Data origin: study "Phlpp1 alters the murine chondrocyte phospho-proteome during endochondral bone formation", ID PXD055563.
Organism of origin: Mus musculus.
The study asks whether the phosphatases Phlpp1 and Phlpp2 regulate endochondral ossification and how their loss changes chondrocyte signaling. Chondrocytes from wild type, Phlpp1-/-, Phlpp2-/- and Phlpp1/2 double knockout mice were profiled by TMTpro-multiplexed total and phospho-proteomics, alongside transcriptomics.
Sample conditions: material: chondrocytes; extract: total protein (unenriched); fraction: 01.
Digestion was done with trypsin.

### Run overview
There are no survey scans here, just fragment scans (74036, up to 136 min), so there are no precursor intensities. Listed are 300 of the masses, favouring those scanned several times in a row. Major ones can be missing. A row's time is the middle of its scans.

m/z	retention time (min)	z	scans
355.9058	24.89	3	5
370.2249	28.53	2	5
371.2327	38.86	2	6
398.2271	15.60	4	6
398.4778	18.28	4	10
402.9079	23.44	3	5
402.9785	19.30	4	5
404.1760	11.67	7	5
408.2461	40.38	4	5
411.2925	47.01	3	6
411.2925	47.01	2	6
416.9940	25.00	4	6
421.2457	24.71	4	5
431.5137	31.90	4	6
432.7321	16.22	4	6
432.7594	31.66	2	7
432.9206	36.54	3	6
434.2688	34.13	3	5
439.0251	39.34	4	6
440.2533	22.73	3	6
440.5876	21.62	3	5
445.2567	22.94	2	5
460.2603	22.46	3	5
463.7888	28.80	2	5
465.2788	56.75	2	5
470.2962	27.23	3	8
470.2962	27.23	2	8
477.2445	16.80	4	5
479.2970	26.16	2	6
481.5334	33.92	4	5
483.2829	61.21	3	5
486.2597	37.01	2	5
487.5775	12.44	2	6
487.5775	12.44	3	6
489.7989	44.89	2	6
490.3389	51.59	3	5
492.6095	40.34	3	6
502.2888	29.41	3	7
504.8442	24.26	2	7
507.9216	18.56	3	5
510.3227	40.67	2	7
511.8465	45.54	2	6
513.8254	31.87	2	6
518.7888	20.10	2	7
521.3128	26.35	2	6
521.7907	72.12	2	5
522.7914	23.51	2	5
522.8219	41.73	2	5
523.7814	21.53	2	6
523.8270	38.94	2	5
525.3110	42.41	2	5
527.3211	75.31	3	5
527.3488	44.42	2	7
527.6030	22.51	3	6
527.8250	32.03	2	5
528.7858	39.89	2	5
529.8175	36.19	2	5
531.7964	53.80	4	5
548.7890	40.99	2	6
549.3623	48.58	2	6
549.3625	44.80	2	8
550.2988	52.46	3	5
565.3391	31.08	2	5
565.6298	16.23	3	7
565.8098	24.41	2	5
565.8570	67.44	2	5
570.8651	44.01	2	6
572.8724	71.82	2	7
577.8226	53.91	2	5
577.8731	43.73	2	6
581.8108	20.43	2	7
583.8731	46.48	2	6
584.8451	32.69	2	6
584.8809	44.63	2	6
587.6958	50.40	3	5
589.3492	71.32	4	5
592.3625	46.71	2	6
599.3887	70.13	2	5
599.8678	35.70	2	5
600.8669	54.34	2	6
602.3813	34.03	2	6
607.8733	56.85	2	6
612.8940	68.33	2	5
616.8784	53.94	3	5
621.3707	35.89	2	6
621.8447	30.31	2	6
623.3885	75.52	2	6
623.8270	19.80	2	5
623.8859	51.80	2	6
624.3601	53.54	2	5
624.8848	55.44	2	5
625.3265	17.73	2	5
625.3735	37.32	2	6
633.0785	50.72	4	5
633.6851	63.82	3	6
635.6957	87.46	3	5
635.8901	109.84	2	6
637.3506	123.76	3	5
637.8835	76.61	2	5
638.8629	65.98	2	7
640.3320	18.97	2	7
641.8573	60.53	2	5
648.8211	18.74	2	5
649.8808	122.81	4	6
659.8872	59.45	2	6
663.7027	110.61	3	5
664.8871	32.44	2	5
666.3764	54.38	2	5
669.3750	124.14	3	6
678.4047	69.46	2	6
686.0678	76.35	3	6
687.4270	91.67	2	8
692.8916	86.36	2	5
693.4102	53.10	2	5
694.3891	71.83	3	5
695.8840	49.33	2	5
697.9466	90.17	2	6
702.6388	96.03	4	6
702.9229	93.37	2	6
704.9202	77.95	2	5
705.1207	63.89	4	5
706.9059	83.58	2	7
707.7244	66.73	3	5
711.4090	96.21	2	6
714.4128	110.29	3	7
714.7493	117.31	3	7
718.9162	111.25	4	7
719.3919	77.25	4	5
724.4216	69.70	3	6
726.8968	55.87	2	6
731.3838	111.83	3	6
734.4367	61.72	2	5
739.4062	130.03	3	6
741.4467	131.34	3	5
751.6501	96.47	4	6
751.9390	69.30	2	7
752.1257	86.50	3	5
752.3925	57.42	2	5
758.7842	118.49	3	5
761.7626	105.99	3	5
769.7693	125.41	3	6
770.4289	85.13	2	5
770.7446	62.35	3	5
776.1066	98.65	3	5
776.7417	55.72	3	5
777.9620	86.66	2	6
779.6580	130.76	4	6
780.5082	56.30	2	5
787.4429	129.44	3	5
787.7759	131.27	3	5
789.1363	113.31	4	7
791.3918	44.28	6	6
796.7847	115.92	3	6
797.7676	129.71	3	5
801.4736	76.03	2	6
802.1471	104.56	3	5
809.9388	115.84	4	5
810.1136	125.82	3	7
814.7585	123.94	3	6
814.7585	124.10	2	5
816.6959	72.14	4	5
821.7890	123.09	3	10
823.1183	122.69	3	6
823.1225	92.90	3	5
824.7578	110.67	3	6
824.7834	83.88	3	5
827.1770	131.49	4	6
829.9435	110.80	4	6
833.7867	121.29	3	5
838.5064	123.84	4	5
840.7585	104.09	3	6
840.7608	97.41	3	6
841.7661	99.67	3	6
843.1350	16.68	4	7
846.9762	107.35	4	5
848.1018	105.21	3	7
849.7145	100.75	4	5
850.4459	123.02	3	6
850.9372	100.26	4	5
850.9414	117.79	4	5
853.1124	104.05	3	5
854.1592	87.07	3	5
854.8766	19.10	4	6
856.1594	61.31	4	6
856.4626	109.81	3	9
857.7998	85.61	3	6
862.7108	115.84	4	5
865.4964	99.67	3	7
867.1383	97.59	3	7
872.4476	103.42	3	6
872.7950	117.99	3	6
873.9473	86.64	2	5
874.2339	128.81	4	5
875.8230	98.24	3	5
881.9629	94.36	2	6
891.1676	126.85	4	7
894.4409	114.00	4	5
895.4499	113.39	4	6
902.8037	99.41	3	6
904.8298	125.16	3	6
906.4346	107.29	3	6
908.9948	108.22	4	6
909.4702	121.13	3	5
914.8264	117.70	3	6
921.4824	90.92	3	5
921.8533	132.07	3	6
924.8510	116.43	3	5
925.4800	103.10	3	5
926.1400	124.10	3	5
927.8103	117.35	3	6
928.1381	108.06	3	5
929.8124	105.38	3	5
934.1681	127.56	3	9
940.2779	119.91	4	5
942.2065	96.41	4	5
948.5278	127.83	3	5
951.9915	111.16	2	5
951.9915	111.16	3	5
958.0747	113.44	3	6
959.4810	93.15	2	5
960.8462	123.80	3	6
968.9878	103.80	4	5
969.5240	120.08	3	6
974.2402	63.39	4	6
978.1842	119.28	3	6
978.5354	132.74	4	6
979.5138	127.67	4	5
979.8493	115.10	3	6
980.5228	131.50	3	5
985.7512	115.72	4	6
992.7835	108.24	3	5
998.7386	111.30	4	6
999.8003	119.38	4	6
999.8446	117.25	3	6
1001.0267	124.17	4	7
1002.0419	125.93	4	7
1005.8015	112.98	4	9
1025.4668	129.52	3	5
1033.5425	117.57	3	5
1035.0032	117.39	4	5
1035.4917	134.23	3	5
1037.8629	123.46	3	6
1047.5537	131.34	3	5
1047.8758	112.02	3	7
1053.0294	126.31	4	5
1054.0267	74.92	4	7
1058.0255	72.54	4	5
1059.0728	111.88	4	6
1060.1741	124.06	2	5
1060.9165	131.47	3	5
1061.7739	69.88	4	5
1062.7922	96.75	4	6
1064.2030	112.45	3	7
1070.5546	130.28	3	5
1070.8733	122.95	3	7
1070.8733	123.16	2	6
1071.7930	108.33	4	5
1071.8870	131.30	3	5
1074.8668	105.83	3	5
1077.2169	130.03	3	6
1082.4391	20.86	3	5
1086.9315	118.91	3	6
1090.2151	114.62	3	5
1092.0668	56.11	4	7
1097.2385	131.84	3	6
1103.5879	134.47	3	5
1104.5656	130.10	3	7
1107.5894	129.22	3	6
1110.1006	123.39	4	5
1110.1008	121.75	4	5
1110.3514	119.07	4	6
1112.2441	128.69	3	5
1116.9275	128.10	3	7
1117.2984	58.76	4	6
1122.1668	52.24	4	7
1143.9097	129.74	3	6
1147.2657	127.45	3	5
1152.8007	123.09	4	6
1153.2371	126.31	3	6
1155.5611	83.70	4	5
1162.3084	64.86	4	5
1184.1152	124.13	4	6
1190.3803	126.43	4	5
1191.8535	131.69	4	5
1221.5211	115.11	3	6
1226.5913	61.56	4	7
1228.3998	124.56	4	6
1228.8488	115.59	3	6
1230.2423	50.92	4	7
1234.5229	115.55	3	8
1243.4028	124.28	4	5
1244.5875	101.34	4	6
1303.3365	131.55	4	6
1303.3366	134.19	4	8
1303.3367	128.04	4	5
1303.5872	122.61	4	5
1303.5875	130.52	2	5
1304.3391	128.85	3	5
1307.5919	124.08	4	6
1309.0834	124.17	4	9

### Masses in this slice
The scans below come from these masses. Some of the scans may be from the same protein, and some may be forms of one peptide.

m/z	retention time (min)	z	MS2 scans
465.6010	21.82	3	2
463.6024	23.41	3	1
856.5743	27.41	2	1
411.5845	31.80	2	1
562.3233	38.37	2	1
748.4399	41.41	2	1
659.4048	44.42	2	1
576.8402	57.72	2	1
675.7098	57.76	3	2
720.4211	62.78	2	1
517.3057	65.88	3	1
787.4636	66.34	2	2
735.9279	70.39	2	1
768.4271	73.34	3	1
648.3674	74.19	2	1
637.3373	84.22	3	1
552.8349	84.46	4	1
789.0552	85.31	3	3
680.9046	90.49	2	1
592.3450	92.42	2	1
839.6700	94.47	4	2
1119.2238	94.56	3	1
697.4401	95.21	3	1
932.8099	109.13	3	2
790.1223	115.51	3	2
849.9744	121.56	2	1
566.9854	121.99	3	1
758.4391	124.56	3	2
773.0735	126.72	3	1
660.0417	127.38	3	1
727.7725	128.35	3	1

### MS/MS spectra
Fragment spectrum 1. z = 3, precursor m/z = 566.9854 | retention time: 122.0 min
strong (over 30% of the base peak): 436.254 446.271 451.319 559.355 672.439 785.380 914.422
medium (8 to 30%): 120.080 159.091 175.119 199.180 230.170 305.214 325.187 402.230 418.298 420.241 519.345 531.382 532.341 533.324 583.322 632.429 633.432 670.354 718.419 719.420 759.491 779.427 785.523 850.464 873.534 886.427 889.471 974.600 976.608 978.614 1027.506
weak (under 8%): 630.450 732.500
Matched peaks:
  175.12 y1 +R
  446.27 y4 +SLA
  559.36 y5 +L
  672.44 y6 +L
  785.52 y7 +I
  436.25 b1 +[+304.2071]-M
  583.32 b2 +F
  670.35 b3 +S
  785.38 b4 +D
  914.42 b5 +E
  1027.51 b6 +I
  886.43 a5
  120.08 F immonium
  305.21 intact tag
Shortlist:
- [+304.2071]-MFSDEILLSLAR | 0.99
From: Protein O-glucosyltransferase 3 (Poglut3, G5E897)

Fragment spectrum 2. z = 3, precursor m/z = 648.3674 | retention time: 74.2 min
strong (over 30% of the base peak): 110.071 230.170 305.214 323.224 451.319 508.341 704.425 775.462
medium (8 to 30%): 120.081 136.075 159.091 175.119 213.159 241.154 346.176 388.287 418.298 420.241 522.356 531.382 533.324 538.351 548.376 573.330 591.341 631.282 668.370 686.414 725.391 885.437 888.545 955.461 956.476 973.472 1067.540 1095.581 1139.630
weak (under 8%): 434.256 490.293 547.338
Matched peaks:
  451.32 y1 +K[+304.2071]
  508.34 y2 +G
  668.37 y3 +C[+57.0215]
  725.39 y4 +G
  956.48 y7 +GSS
  490.29 b2 +[+304.2071]-GQ
  591.34 b3 +T
  704.43 b4 +L
  775.46 b5 +A
  888.55 b6 +L
  573.33 b3-H2O
  686.41 b4-H2O
  213.16 internal LV
  305.21 intact tag
Shortlist:
- [+304.2071]-GQTLALVGSSGC[+57.0215]GK[+304.2071] | 0.99
From: ATP-dependent translocase ABCB1 (Abcb1b, P06795) (or a close relative)

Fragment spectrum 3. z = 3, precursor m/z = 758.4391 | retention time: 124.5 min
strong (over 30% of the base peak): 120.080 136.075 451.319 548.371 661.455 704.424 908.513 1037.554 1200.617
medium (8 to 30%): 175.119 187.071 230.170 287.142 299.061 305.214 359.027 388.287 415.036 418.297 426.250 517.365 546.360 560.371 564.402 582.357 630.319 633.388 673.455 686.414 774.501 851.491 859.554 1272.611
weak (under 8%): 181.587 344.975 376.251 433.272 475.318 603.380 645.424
Matched peaks:
  451.32 y1 +K[+304.2071]
  548.37 y2 +P
  661.46 y3 +L
  433.27 b1 +[+304.2071]-Q
  546.36 b2 +L
  633.39 b3 +S
  704.42 b4 +A
  851.49 b5 +F
  908.51 b6 +G
  1037.55 b7 +E
  1200.62 b8 +Y
  686.41 b4-H2O
  187.07 internal GE
  120.08 F immonium
  136.08 Y immonium
  305.21 intact tag
Shortlist:
- [+304.2071]-QLSAFGEYVAEILPK[+304.2071] | 0.99
From: NADH dehydrogenase [ubiquinone] iron-sulfur protein 3, mitochondrial (Ndufs3, Q9DCT2)

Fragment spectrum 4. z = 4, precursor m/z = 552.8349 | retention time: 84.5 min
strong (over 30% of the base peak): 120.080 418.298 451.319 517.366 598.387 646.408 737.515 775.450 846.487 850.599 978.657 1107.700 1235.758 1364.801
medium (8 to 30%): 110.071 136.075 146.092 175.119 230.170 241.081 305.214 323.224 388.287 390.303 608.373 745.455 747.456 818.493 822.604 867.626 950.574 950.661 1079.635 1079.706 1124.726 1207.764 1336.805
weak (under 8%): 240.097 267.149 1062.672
Matched peaks:
  451.32 y1 +K[+304.2071]
  598.39 y2 +F
  745.46 y3 +F
  737.52 b1 +[+304.2071]-K[+304.2071]
  850.60 b2 +L
  978.66 b3 +Q
  1107.70 b4 +E
  1235.76 b5 +Q
  1364.80 b6 +E
  822.60 a2
  950.66 a3
  1079.71 a4
  1207.76 a5
  1336.81 a6
  120.08 F immonium
  305.21 intact tag
Shortlist:
- [+304.2071]-K[+304.2071]LQEQEVFFK[+304.2071] | 0.99
From: STE20-like serine/threonine-protein kinase (Slk, O54988)

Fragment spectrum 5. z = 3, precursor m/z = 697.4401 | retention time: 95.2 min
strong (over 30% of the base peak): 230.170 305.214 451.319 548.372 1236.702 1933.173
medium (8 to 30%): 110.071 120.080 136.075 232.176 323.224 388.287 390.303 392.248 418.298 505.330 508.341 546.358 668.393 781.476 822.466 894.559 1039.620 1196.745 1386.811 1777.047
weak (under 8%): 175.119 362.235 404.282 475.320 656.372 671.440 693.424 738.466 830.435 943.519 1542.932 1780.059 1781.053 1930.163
Matched peaks:
  451.32 y1 +K[+304.2071]
  548.37 y2 +P
  1196.75 y5 +SEK[+304.2071]
  418.30 b1 +[+304.2071]-L
  505.33 b2 +S
  668.39 b3 +Y
  781.48 b4 +L
  894.56 b5 +L
  1542.93 b8 +SEK[+304.2071]
  546.36 y4-H2O^2
  390.30 a1
  136.08 Y immonium
  305.21 intact tag
Shortlist:
- [+304.2071]-LSYLLSEK[+304.2071]PK[+304.2071] | 0.99
From: FAST kinase domain-containing protein 4 (Tbrg4, Q91YM4)
Likely interfering peptide: [+304.2071]-GFFSSLK[+304.2071]/2 at m/z 697.42, with b3 656.37, y4 738.47, b5 830.44, b6 943.52

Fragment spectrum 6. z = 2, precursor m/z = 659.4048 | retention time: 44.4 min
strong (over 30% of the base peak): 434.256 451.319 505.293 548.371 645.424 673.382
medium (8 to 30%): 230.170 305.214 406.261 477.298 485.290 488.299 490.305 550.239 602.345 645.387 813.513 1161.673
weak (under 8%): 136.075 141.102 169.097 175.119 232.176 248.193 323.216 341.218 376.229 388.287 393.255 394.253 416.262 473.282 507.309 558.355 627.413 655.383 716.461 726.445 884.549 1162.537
Matched peaks:
  451.32 y1 +K[+304.2071]
  548.37 y2 +P
  645.42 y3 +P
  716.46 y4 +A
  813.51 y5 +P
  884.55 y6 +A
  434.26 b1 +[+304.2071]-E
  505.29 b2 +A
  602.35 b3 +P
  673.38 b4 +A
  627.41 y3-H2O
  406.26 a1
  477.30 a2
  645.39 a4
  141.10 internal AP-CO
  169.10 internal AP
  305.21 intact tag
Shortlist:
- [+304.2071]-EAPAPPK[+304.2071] | 0.99
From: Large ribosomal subunit protein uL23 (Rpl23a, P62751)

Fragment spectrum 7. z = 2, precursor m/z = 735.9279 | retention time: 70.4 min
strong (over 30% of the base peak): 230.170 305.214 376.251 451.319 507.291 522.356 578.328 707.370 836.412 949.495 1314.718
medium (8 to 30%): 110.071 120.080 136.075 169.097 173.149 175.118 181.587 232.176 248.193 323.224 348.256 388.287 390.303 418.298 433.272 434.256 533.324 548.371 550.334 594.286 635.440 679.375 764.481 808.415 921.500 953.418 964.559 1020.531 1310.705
Matched peaks:
  451.32 y1 +K[+304.2071]
  522.36 y2 +A
  635.44 y3 +L
  764.48 y4 +E
  964.56 y6 +AE
  376.25 b1 +[+304.2071]-A
  507.29 b2 +M
  578.33 b3 +A
  707.37 b4 +E
  836.41 b5 +E
  949.50 b6 +L
  1020.53 b7 +A
  348.26 a1
  550.33 a3
  679.38 a4
  808.42 a5
  921.50 a6
  305.21 intact tag
Shortlist:
- [+304.2071]-AMAEELAK[+304.2071] | 0.99
From: FAST kinase domain-containing protein 4 (Tbrg4, Q91YM4)

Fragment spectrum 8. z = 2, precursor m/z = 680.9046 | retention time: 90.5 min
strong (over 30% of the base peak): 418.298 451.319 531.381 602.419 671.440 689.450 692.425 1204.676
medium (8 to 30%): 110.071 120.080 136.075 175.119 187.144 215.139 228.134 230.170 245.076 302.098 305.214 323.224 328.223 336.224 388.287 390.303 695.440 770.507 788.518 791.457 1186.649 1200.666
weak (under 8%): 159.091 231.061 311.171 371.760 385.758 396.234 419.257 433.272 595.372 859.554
Matched peaks:
  175.12 y1 +R
  433.27 b1 +[+304.2071]-Q
  159.09 W immonium
  305.21 intact tag
Shortlist:
- [+304.2071]-QLNVQWLR | 0.90
From: ATP-dependent translocase ABCB1 (Abcb1b, P06795) (or a close relative)

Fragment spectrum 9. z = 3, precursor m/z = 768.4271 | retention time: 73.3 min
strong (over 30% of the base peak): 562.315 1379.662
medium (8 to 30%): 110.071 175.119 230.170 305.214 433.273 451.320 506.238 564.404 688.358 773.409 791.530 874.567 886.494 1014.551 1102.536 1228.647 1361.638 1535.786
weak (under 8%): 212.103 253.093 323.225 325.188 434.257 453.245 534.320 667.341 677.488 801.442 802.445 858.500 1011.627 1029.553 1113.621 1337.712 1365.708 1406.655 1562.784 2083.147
Matched peaks:
  451.32 y1 +K[+304.2071]
  564.40 y2 +L
  677.49 y3 +L
  791.53 y4 +N
  433.27 b1 +[+304.2071]-Q
  562.32 b2 +E
  773.41 b4 +PN
  886.49 b5 +L
  1014.55 b6 +Q
  1113.62 b7 +V
  1228.65 b8 +D
  1365.71 b9 +H
  874.57 y5-CH4SO
  1011.63 y6-CH4SO
  1562.78 b11-CH4SO
  534.32 a2
  858.50 a5
  1337.71 a9
  212.10 internal PN
  253.09 internal DH
  325.19 internal PNL
  453.25 internal PNLQ
  667.34 internal PNLQVD
  110.07 H immonium
  305.21 intact tag
Shortlist:
- [+304.2071]-QEPNLQVDHM[+15.9949]NLLK[+304.2071] | 0.99
From: Nucleobindin-1 (Nucb1, Q02819)

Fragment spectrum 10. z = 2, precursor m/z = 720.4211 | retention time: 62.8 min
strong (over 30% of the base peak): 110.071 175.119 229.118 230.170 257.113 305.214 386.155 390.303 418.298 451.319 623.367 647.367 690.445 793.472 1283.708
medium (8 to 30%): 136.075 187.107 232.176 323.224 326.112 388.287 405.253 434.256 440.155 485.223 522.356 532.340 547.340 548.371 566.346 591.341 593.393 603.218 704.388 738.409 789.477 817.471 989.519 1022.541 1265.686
Matched peaks:
  451.32 y1 +K[+304.2071]
  566.35 y2 +D
  623.37 y3 +G
  793.47 y5 +GI
  1022.54 y7 +ND
  418.30 b1 +[+304.2071]-I
  532.34 b2 +N
  647.37 b3 +D
  704.39 b4 +G
  817.47 b5 +I
  989.52 b7 +GD
  390.30 a1
  789.48 a5
  305.21 intact tag
Shortlist:
- [+304.2071]-INDGIGDK[+304.2071] | 0.99
From: ATP-dependent translocase ABCB1 (Abcb1b, P06795)

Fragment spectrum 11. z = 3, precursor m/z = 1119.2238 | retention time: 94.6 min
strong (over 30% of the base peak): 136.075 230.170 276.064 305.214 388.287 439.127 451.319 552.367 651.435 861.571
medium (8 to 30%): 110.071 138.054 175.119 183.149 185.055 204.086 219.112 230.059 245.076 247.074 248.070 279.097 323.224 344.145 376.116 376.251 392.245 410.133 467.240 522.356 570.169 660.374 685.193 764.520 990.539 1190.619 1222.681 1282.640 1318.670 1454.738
Matched peaks:
  451.32 y1 +K[+304.2071]
  552.37 y2 +T
  651.44 y3 +V
  764.52 y4 +I
  861.57 y5 +P
  276.06 b2 +C[+57.0215]D
  439.13 b3 +Y
  570.17 b4 +M
  685.19 b5 +D
  248.07 a2
  245.08 internal DE
  247.07 internal MD
  279.10 internal DY
  344.15 internal DEV
  376.12 internal MDE
  136.08 Y immonium
  305.21 intact tag
Shortlist:
- C[+57.0215]DYMDEVTYGELEK[+304.2071]EEAQPIVTK[+304.2071] | 0.90
From: Heterogeneous nuclear ribonucleoprotein U-like protein 2 (Hnrnpul2, Q00PI9)

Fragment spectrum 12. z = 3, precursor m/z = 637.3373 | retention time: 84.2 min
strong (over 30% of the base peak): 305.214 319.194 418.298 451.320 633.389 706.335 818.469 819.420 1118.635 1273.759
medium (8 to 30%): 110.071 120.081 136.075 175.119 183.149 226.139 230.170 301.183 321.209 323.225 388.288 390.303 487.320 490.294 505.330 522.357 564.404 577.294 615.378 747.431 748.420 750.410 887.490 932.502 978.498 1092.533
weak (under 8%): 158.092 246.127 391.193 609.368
Matched peaks:
  175.12 y1 +R
  391.19 y3 +SE
  577.29 y5 +SV
  706.34 y6 +E
  819.42 y7 +L
  932.50 y8 +I
  1092.53 y9 +C[+57.0215]
  418.30 b1 +[+304.2071]-L
  505.33 b2 +S
  633.39 b3 +Q
  747.43 b4 +N
  818.47 b5 +A
  978.50 b6 +C[+57.0215]
  158.09 y1-NH3
  487.32 b2-H2O
  615.38 b3-H2O
  390.30 a1
  305.21 intact tag
Shortlist:
- [+304.2071]-LSQNAC[+57.0215]ILESVSER | 0.99
From: STE20-like serine/threonine-protein kinase (Slk, O54988)

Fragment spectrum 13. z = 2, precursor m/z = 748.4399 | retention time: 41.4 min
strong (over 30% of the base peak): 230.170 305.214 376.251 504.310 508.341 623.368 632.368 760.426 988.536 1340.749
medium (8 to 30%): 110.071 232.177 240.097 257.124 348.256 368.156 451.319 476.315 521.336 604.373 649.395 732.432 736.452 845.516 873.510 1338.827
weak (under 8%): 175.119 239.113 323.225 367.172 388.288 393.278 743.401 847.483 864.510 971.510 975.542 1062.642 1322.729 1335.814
Matched peaks:
  451.32 y1 +K[+304.2071]
  508.34 y2 +G
  623.37 y3 +N[+0.9840]
  736.45 y4 +L
  864.51 y5 +Q
  376.25 b1 +[+304.2071]-A
  504.31 b2 +Q
  632.37 b3 +Q
  760.43 b4 +Q
  873.51 b5 +L
  988.54 b6 +N[+0.9840]
  847.48 y5-NH3
  975.54 y6-NH3
  743.40 b4-NH3
  971.51 b6-NH3
  348.26 a1
  476.32 a2
  604.37 a3
  732.43 a4
  845.52 a5
  257.12 internal QQ
  305.21 intact tag
Shortlist:
- [+304.2071]-AQQQLN[+0.9840]GK[+304.2071] | 0.99
From: STE20-like serine/threonine-protein kinase (Slk, O54988)

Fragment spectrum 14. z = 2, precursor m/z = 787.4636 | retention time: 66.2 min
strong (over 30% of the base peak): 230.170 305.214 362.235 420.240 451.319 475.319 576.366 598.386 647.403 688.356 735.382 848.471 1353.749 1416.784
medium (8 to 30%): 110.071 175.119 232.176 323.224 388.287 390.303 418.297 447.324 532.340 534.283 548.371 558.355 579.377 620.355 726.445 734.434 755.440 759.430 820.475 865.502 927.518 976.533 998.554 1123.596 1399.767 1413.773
Matched peaks:
  451.32 y1 +K[+304.2071]
  598.39 y2 +F
  726.45 y3 +Q
  927.52 y5 +SN
  998.55 y6 +A
  362.24 b1 +[+304.2071]-G
  475.32 b2 +L
  576.37 b3 +T
  647.40 b4 +A
  734.43 b5 +S
  848.47 b6 +N
  976.53 b7 +Q
  1123.60 b8 +F
  558.36 b3-H2O
  447.32 a2
  548.37 a3
  305.21 intact tag
Shortlist:
- [+304.2071]-GLTASNQFK[+304.2071] | 0.99
From: FERM, ARHGEF and pleckstrin domain-containing protein 1 (Farp1, F8VPU2)

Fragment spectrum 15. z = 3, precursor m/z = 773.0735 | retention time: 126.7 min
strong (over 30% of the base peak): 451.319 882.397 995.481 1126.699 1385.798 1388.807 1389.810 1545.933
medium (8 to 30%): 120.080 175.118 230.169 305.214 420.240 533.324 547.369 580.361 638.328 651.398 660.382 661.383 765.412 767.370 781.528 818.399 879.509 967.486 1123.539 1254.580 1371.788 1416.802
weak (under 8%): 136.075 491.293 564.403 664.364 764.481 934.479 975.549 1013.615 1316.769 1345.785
Matched peaks:
  451.32 y1 +K[+304.2071]
  580.36 y2 +E
  651.40 y3 +A
  764.48 y4 +L
  879.51 y5 +D
  491.29 b1 +[+304.2071]-W
  638.33 b2 +M[+15.9949]
  767.37 b3 +E
  882.40 b4 +D
  995.48 b5 +I
  1123.54 b6 +Q
  1254.58 b7 +M
  818.40 b4-CH4SO
  967.49 a5
  305.21 intact tag
Shortlist:
- [+304.2071]-WM[+15.9949]EDIQMAIDLAEK[+304.2071] | 0.99
From: FERM, ARHGEF and pleckstrin domain-containing protein 1 (Farp1, F8VPU2)
Likely interfering peptide: [+304.2071]-DIMTPLVALLR/2 at m/z 773.47, with y1 175.12, b2 533.32, b3 664.36, b4 765.41, y7 781.53, b6 975.55, y9 1013.62, y10 1126.70

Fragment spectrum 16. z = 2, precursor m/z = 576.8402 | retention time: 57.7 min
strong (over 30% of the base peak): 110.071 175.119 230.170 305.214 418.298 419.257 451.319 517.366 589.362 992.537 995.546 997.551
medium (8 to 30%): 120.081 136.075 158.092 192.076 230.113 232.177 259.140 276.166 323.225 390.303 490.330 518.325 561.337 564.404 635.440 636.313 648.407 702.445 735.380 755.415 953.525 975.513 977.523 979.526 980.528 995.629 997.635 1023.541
Matched peaks:
  175.12 y1 +R
  276.17 y2 +T
  636.31 y5 +MTQ
  735.38 y6 +V
  418.30 b1 +[+304.2071]-L
  517.37 b2 +V
  648.41 b3 +M
  158.09 y1-NH3
  259.14 y2-NH3
  390.30 a1
  305.21 intact tag
Shortlist:
- [+304.2071]-LVMTQTR | 0.99
From: ATP-dependent translocase ABCB1 (Abcb1b, P06795)

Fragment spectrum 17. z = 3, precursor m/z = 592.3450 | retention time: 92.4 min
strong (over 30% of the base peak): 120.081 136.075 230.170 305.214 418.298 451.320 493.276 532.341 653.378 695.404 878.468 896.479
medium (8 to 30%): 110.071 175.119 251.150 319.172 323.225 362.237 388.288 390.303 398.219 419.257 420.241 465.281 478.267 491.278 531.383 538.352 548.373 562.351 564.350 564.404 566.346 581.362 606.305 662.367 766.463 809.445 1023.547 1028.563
Matched peaks:
  451.32 y1 +K[+304.2071]
  566.35 y2 +D
  653.38 y3 +S
  766.46 y4 +L
  419.26 b1 +[+304.2071]-N
  532.34 b2 +L
  695.40 b3 +Y
  809.45 b4 +N
  896.48 b5 +S
  878.47 b5-H2O
  136.08 Y immonium
  305.21 intact tag
Shortlist:
- [+304.2071]-NLYNSILSDK[+304.2071] | 0.99
From: Nipped-B-like protein (Nipbl, Q6KCD5)

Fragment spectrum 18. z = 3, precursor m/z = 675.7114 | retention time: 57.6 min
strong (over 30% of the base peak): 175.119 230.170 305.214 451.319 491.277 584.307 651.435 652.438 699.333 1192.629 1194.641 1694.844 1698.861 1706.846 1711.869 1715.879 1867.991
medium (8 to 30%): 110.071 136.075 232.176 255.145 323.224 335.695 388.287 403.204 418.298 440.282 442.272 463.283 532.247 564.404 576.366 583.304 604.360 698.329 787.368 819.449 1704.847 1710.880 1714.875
Matched peaks:
  175.12 y1 +R
  403.20 y3 +NN
  532.25 y4 +E
  491.28 b2 +[+304.2071]-GE
  604.36 b3 +I
  819.45 b5 +QS
  463.28 a2
  576.37 a3
  305.21 intact tag
Shortlist:
- [+304.2071]-GEIQSLK[+304.2071]EENNR | 0.90
From: Unconventional myosin-Va (Myo5a, Q99104)

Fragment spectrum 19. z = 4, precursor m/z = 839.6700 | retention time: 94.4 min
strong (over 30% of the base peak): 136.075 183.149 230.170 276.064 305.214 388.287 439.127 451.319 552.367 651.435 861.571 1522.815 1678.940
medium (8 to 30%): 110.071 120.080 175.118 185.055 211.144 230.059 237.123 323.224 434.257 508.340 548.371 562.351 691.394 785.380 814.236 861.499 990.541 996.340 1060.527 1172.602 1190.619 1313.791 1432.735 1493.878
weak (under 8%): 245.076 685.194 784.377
Same neutral mass as scan 11, in a different charge state and at about the same time. Recurring here: scan 11's b2, b3, b5, y1, y2, y3 and y5.
Matched peaks:
  451.32 y1 +K[+304.2071]
  552.37 y2 +T
  651.44 y3 +V
  861.57 y5 +PI
  276.06 b2 +C[+57.0215]D
  439.13 b3 +Y
  685.19 b5 +MD
  814.24 b6 +E
  996.34 b8-H2O
  183.15 internal PI-CO
  211.14 internal PI
  245.08 internal DE
  562.35 internal EK[+304.2071]
  691.39 internal EK[+304.2071]E
  136.08 Y immonium
  305.21 intact tag
Shortlist:
- C[+57.0215]DYMDEVTYGELEK[+304.2071]EEAQPIVTK[+304.2071] | 0.90
From: Heterogeneous nuclear ribonucleoprotein U-like protein 2 (Hnrnpul2, Q00PI9)

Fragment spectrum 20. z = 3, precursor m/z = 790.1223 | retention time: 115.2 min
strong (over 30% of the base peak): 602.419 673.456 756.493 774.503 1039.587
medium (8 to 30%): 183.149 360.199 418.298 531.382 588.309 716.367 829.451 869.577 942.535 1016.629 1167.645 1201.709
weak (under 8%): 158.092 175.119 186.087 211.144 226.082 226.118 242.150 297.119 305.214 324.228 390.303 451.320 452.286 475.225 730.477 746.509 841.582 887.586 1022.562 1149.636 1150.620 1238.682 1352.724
Matched peaks:
  175.12 y1 +R
  360.20 y3 +NA
  475.23 y4 +D
  588.31 y5 +I
  716.37 y6 +Q
  829.45 y7 +L
  942.54 y8 +I
  1039.59 y9 +P
  1167.65 y10 +Q
  1238.68 y11 +A
  1352.72 y12 +N
  418.30 b1 +[+304.2071]-I
  531.38 b2 +I
  602.42 b3 +A
  673.46 b4 +A
  774.50 b5 +T
  887.59 b6 +I
  1016.63 b7 +E
  1201.71 b9 +NA
  158.09 y1-NH3
  1022.56 y9-NH3
  1149.64 y10-H2O
  1150.62 y10-NH3
  756.49 b5-H2O
  869.58 b6-H2O
  390.30 a1
  746.51 a5
  183.15 internal PI-CO
  186.09 internal NA
  211.14 internal PI
  226.12 internal QP
  242.15 internal LQ
  324.23 internal PIL
  452.29 internal QPIL
  305.21 intact tag
Shortlist:
- [+304.2071]-IIAATIENAQPILQIDNAR | 0.99
From: Keratin, type I cytoskeletal 16 (KRT16, P08779, Homo sapiens) (or a close relative), a common contaminant

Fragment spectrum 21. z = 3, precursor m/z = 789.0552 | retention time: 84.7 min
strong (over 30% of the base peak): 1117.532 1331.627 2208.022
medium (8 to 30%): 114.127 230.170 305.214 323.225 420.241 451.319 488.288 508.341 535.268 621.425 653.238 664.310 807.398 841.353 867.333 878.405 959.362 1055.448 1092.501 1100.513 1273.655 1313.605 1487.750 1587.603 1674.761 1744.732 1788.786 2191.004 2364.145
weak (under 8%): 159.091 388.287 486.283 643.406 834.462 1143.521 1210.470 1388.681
Matched peaks: none
Shortlist: no peptide assigned

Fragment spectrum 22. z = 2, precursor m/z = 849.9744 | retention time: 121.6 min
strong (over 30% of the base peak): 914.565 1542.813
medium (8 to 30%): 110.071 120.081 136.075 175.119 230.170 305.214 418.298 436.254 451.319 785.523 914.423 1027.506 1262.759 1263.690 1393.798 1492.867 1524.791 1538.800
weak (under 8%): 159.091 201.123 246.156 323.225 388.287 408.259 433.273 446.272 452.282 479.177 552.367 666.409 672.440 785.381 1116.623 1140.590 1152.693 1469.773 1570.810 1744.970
The same neutral mass as scan 1, in a different charge state and at about the same time. Shared peaks include that scan's b1, b4, b5, b6, y1, y4, y6 and y7.
Matched peaks:
  175.12 y1 +R
  246.16 y2 +A
  446.27 y4 +SL
  672.44 y6 +LL
  785.52 y7 +I
  914.57 y8 +E
  1116.62 y10 +SD
  1263.69 y11 +F
  436.25 b1 +[+304.2071]-M
  785.38 b4 +FSD
  914.42 b5 +E
  1027.51 b6 +I
  1140.59 b7 +L
  408.26 a1
  479.18 internal FSDE
  120.08 F immonium
  305.21 intact tag
Shortlist:
- [+304.2071]-MFSDEILLSLAR | 0.99
From: Protein O-glucosyltransferase 3 (Poglut3, G5E897)

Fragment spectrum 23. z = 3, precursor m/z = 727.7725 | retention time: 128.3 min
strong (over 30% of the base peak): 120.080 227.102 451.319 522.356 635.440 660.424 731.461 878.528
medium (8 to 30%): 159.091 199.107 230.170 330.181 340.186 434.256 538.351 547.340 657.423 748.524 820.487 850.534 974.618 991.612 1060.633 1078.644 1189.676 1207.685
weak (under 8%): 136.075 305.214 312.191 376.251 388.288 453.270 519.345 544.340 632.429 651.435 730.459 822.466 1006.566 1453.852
Matched peaks:
  451.32 y1 +K[+304.2071]
  522.36 y2 +A
  635.44 y3 +L
  748.52 y4 +I
  974.62 y6 +PE
  434.26 b1 +[+304.2071]-E
  547.34 b2 +L
  660.42 b3 +L
  731.46 b4 +A
  878.53 b5 +F
  991.61 b6 +L
  1078.64 b7 +S
  1207.69 b8 +E
  1060.63 b7-H2O
  1189.68 b8-H2O
  519.35 a2
  632.43 a3
  850.53 a5
  199.11 internal EP-CO
  227.10 internal EP
  340.19 internal PEI
  453.27 internal PEIL
  120.08 F immonium
  305.21 intact tag
Shortlist:
- [+304.2071]-ELLAFLSEPEILAK[+304.2071] | 0.99
From: RAB7A-interacting MON1-CCZ1 complex subunit 1 (Rimoc1, Q8BR90)

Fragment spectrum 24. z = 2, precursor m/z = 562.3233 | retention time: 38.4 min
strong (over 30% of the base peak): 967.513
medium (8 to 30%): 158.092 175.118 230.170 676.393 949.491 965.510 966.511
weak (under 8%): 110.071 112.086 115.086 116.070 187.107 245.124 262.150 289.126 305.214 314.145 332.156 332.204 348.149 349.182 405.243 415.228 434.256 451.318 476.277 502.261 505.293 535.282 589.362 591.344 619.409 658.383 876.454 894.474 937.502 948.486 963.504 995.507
Matched peaks:
  175.12 y1 +R
  262.15 y2 +S
  349.18 y3 +S
  535.28 y5 +SV
  476.28 b3 +[+304.2071]-GGG
  589.36 b4 +L
  676.39 b5 +S
  158.09 y1-NH3
  245.12 y2-NH3
  332.16 y3-NH3
  658.38 b5-H2O
  112.09 R-NH3 immonium
  305.21 intact tag
Shortlist:
- [+304.2071]-GGGLSVSSR | 0.99
From: Keratin, type I cytoskeletal 16 (KRT16, P08779, Homo sapiens) (or a close relative), a common contaminant

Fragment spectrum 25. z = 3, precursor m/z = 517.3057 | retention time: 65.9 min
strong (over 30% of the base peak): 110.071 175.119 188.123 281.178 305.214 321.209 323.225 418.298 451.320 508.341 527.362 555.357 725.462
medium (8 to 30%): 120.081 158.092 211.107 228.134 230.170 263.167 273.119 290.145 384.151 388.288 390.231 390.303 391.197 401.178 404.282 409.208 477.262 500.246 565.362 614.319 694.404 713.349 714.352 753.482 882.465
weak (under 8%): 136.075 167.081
Matched peaks:
  451.32 y1 +K[+304.2071]
  565.36 y2 +N
  694.40 y3 +E
  882.47 y5 +GM
  418.30 b1 +[+304.2071]-L
  555.36 b2 +H
  725.46 b4 +IG
  390.30 a1
  527.36 a2
  110.07 H immonium
  305.21 intact tag
Shortlist:
- [+304.2071]-LHIGMENK[+304.2071] | 0.99
From: Unconventional myosin-Va (Myo5a, Q99104)

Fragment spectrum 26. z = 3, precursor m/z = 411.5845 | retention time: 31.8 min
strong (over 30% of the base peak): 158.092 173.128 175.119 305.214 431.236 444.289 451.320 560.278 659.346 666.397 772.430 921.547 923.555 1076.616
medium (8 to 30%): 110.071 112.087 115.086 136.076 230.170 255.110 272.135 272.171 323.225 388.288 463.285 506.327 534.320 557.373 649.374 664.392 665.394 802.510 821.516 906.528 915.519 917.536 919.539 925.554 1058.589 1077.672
Matched peaks:
  175.12 y1 +R
  431.24 y4 +AAN
  560.28 y5 +E
  659.35 y6 +V
  772.43 y7 +I
  802.51 b4
  158.09 y1-NH3
  272.14 y2-NH3
  557.37 b2-NH3
  112.09 R-NH3 immonium
  305.21 intact tag
Shortlist:
- [+304.2071]-RIVEAANR | 0.99
From: NADH dehydrogenase [ubiquinone] 1 alpha subcomplex assembly factor 2 (Ndufaf2, Q59J78)

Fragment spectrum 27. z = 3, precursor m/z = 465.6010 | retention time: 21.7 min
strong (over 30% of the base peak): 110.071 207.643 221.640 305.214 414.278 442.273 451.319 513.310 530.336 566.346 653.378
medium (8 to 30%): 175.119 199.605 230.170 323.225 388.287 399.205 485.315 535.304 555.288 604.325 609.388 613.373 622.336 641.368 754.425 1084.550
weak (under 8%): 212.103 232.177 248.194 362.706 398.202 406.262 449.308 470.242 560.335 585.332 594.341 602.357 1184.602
Matched peaks:
  451.32 y1 +K[+304.2071]
  566.35 y2 +D
  653.38 y3 +S
  754.43 y4 +T
  442.27 b1 +[+304.2071]-H
  221.64 b1^2
  513.31 b2 +A
  641.37 b3 +Q
  362.71 b4-H2O^2
  414.28 a1
  485.32 a2
  613.37 a3
  110.07 H immonium
  305.21 intact tag
Shortlist:
- [+304.2071]-HAQTSDK[+304.2071] | 0.99
From: Nucleolar complex protein 4 homolog (Noc4l, Q8BHY2)

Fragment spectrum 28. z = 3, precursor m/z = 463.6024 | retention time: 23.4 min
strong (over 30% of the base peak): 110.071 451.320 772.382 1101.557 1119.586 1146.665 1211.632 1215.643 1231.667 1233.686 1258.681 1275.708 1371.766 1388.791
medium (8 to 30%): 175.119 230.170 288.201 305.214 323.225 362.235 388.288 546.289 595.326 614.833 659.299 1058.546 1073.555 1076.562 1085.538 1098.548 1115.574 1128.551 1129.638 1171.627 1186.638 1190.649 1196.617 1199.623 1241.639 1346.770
Matched peaks:
  546.29 y4
  772.38 y6 +PE
  1388.79 precursor
  305.21 intact tag
Shortlist:
- [+304.2071]-RRPEREEL | 0.55
- anything else | 0.45
From: Protein O-glucosyltransferase 3 (Poglut3, G5E897), if the peptide is right

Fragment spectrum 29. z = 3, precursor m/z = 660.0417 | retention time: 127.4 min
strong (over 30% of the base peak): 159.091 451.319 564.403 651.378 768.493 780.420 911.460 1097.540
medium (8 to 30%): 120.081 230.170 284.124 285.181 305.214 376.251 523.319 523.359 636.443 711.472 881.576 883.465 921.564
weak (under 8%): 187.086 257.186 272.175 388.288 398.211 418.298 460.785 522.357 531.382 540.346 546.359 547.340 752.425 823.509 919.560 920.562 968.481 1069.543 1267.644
Matched peaks:
  451.32 y1 +K[+304.2071]
  564.40 y2 +L
  711.47 y3 +F
  768.49 y4 +G
  881.58 y5 +L
  376.25 b1 +[+304.2071]-A
  523.32 b2 +F
  651.38 b3 +Q
  780.42 b4 +E
  911.46 b5 +M
  1097.54 b6 +W
  1267.64 b8 +LG
  752.43 a4
  883.47 a5
  1069.54 a6
  120.08 F immonium
  159.09 W immonium
  305.21 intact tag
Shortlist:
- [+304.2071]-AFQEMWLGFLK[+304.2071] | 0.99
From: Nucleolar complex protein 4 homolog (Noc4l, Q8BHY2)

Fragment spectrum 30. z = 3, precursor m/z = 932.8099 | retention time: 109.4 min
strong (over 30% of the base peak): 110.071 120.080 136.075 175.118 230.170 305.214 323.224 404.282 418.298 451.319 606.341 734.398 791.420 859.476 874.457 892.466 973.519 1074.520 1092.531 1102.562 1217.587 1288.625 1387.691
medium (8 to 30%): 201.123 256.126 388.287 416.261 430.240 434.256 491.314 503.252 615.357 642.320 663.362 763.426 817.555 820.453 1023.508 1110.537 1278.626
Matched peaks:
  175.12 y1 +R
  416.26 y4 +GAL
  615.36 y6 +AQ
  859.48 y8 +PF
  430.24 y8^2
  973.52 y9 +N
  1102.56 y10 +E
  1217.59 y11 +D
  1288.63 y12 +A
  1387.69 y13 +V
  404.28 b1 +[+304.2071]-V
  491.31 b2 +S
  606.34 b3 +N[+0.9840]
  663.36 b4 +G
  734.40 b5 +A
  791.42 b6 +G
  892.47 b7 +T
  1023.51 b8 +M
  1110.54 b9 +S
  874.46 b7-H2O
  1092.53 b9-H2O
  1278.63 b11-H2O
  763.43 a6
  201.12 internal SL
  120.08 F immonium
  305.21 intact tag
Shortlist:
- [+304.2071]-VSN[+0.9840]GAGTMSVSLVADENPFAQGALR | 0.99
From: Gelsolin (GSN, Q3SX14, Bos taurus), a common contaminant

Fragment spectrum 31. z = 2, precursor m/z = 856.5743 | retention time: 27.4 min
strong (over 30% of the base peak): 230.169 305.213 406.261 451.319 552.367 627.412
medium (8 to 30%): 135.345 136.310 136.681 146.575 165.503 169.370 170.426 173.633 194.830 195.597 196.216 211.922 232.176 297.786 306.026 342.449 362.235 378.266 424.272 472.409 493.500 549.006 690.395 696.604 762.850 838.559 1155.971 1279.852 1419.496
Matched peaks: none
Shortlist: unassigned

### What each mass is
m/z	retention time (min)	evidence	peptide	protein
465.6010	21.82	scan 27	[+304.2071]-HAQTSDK[+304.2071]	Noc4l
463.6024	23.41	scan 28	[+304.2071]-RRPEREEL (uncertain)	Poglut3, if the peptide is right
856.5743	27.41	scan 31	unlabelled	-
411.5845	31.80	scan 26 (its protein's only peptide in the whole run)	[+304.2071]-RIVEAANR	Ndufaf2 (rests on one peptide)
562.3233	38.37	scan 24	[+304.2071]-GGGLSVSSR	KRT16 of Homo sapiens (or a close relative), a contaminant
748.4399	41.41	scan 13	[+304.2071]-AQQQLN[+0.9840]GK[+304.2071]	Slk
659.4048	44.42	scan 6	[+304.2071]-EAPAPPK[+304.2071]	Rpl23a
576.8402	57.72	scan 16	[+304.2071]-LVMTQTR	Abcb1b
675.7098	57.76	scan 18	[+304.2071]-GEIQSLK[+304.2071]EENNR	Myo5a
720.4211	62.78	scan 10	[+304.2071]-INDGIGDK[+304.2071]	Abcb1b
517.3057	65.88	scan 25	[+304.2071]-LHIGMENK[+304.2071]	Myo5a
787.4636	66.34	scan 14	[+304.2071]-GLTASNQFK[+304.2071]	Farp1
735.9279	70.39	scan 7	[+304.2071]-AMAEELAK[+304.2071]	Tbrg4
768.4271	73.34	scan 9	[+304.2071]-QEPNLQVDHM[+15.9949]NLLK[+304.2071]	Nucb1
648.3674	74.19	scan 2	[+304.2071]-GQTLALVGSSGC[+57.0215]GK[+304.2071]	Abcb1b (or a close relative)
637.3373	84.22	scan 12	[+304.2071]-LSQNAC[+57.0215]ILESVSER	Slk
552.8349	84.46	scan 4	[+304.2071]-K[+304.2071]LQEQEVFFK[+304.2071]	Slk
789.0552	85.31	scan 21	unlabelled	-
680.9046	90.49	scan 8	[+304.2071]-QLNVQWLR	Abcb1b (or a close relative)
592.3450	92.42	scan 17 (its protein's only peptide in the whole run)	[+304.2071]-NLYNSILSDK[+304.2071]	Nipbl (rests on one peptide)
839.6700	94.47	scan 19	C[+57.0215]DYMDEVTYGELEK[+304.2071]EEAQPIVTK[+304.2071]	Hnrnpul2
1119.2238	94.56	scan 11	C[+57.0215]DYMDEVTYGELEK[+304.2071]EEAQPIVTK[+304.2071]	Hnrnpul2
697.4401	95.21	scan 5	[+304.2071]-LSYLLSEK[+304.2071]PK[+304.2071]	Tbrg4
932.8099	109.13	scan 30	[+304.2071]-VSN[+0.9840]GAGTMSVSLVADENPFAQGALR	GSN of Bos taurus, a contaminant
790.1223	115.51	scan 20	[+304.2071]-IIAATIENAQPILQIDNAR	KRT16 of Homo sapiens (or a close relative), a contaminant
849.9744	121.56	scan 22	[+304.2071]-MFSDEILLSLAR	Poglut3
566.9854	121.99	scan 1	[+304.2071]-MFSDEILLSLAR	Poglut3
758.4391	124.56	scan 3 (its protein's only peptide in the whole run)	[+304.2071]-QLSAFGEYVAEILPK[+304.2071]	Ndufs3 (rests on one peptide)
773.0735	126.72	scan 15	[+304.2071]-WM[+15.9949]EDIQMAIDLAEK[+304.2071]	Farp1
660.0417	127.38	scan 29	[+304.2071]-AFQEMWLGFLK[+304.2071]	Noc4l
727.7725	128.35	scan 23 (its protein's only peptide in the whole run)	[+304.2071]-ELLAFLSEPEILAK[+304.2071]	Rimoc1 (rests on one peptide)

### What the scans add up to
- Scans 2, 8, 10 and 16: 4 peptides of ATP-dependent translocase ABCB1 (Abcb1b, P06795). These scans cover residues 181-188, 624-630, 1061-1074 and 1101-1108 of its 1276 residues. 2 of the peptides could also come from a close relative.
- Scans 4, 12 and 13: 3 peptides of STE20-like serine/threonine-protein kinase (Slk, O54988). These scans cover residues 353-366, 842-849 and 1194-1203 of its 1233 residues.
- Scans 5 and 7: 2 peptides of FAST kinase domain-containing protein 4 (Tbrg4, Q91YM4). These scans cover residues 105-114 and 623-630 of its 630 residues.
- Scans 14 and 15: 2 peptides of FERM, ARHGEF and pleckstrin domain-containing protein 1 (Farp1, F8VPU2). These scans cover residues 795-803 and 850-863 of its 1048 residues.
- Scans 18 and 25: 2 peptides of Unconventional myosin-Va (Myo5a, Q99104). These scans cover residues 921-928 and 1342-1353 of its 1853 residues.
- Scans 20 and 24: 2 peptides of Keratin, type I cytoskeletal 16 (KRT16, P08779, Homo sapiens), a common contaminant. These scans cover residues 47-55 and 178-196 of its 473 residues.
- Scans 27 and 29: 2 peptides of Nucleolar complex protein 4 homolog (Noc4l, Q8BHY2). These scans cover residues 233-239 and 251-261 of its 516 residues.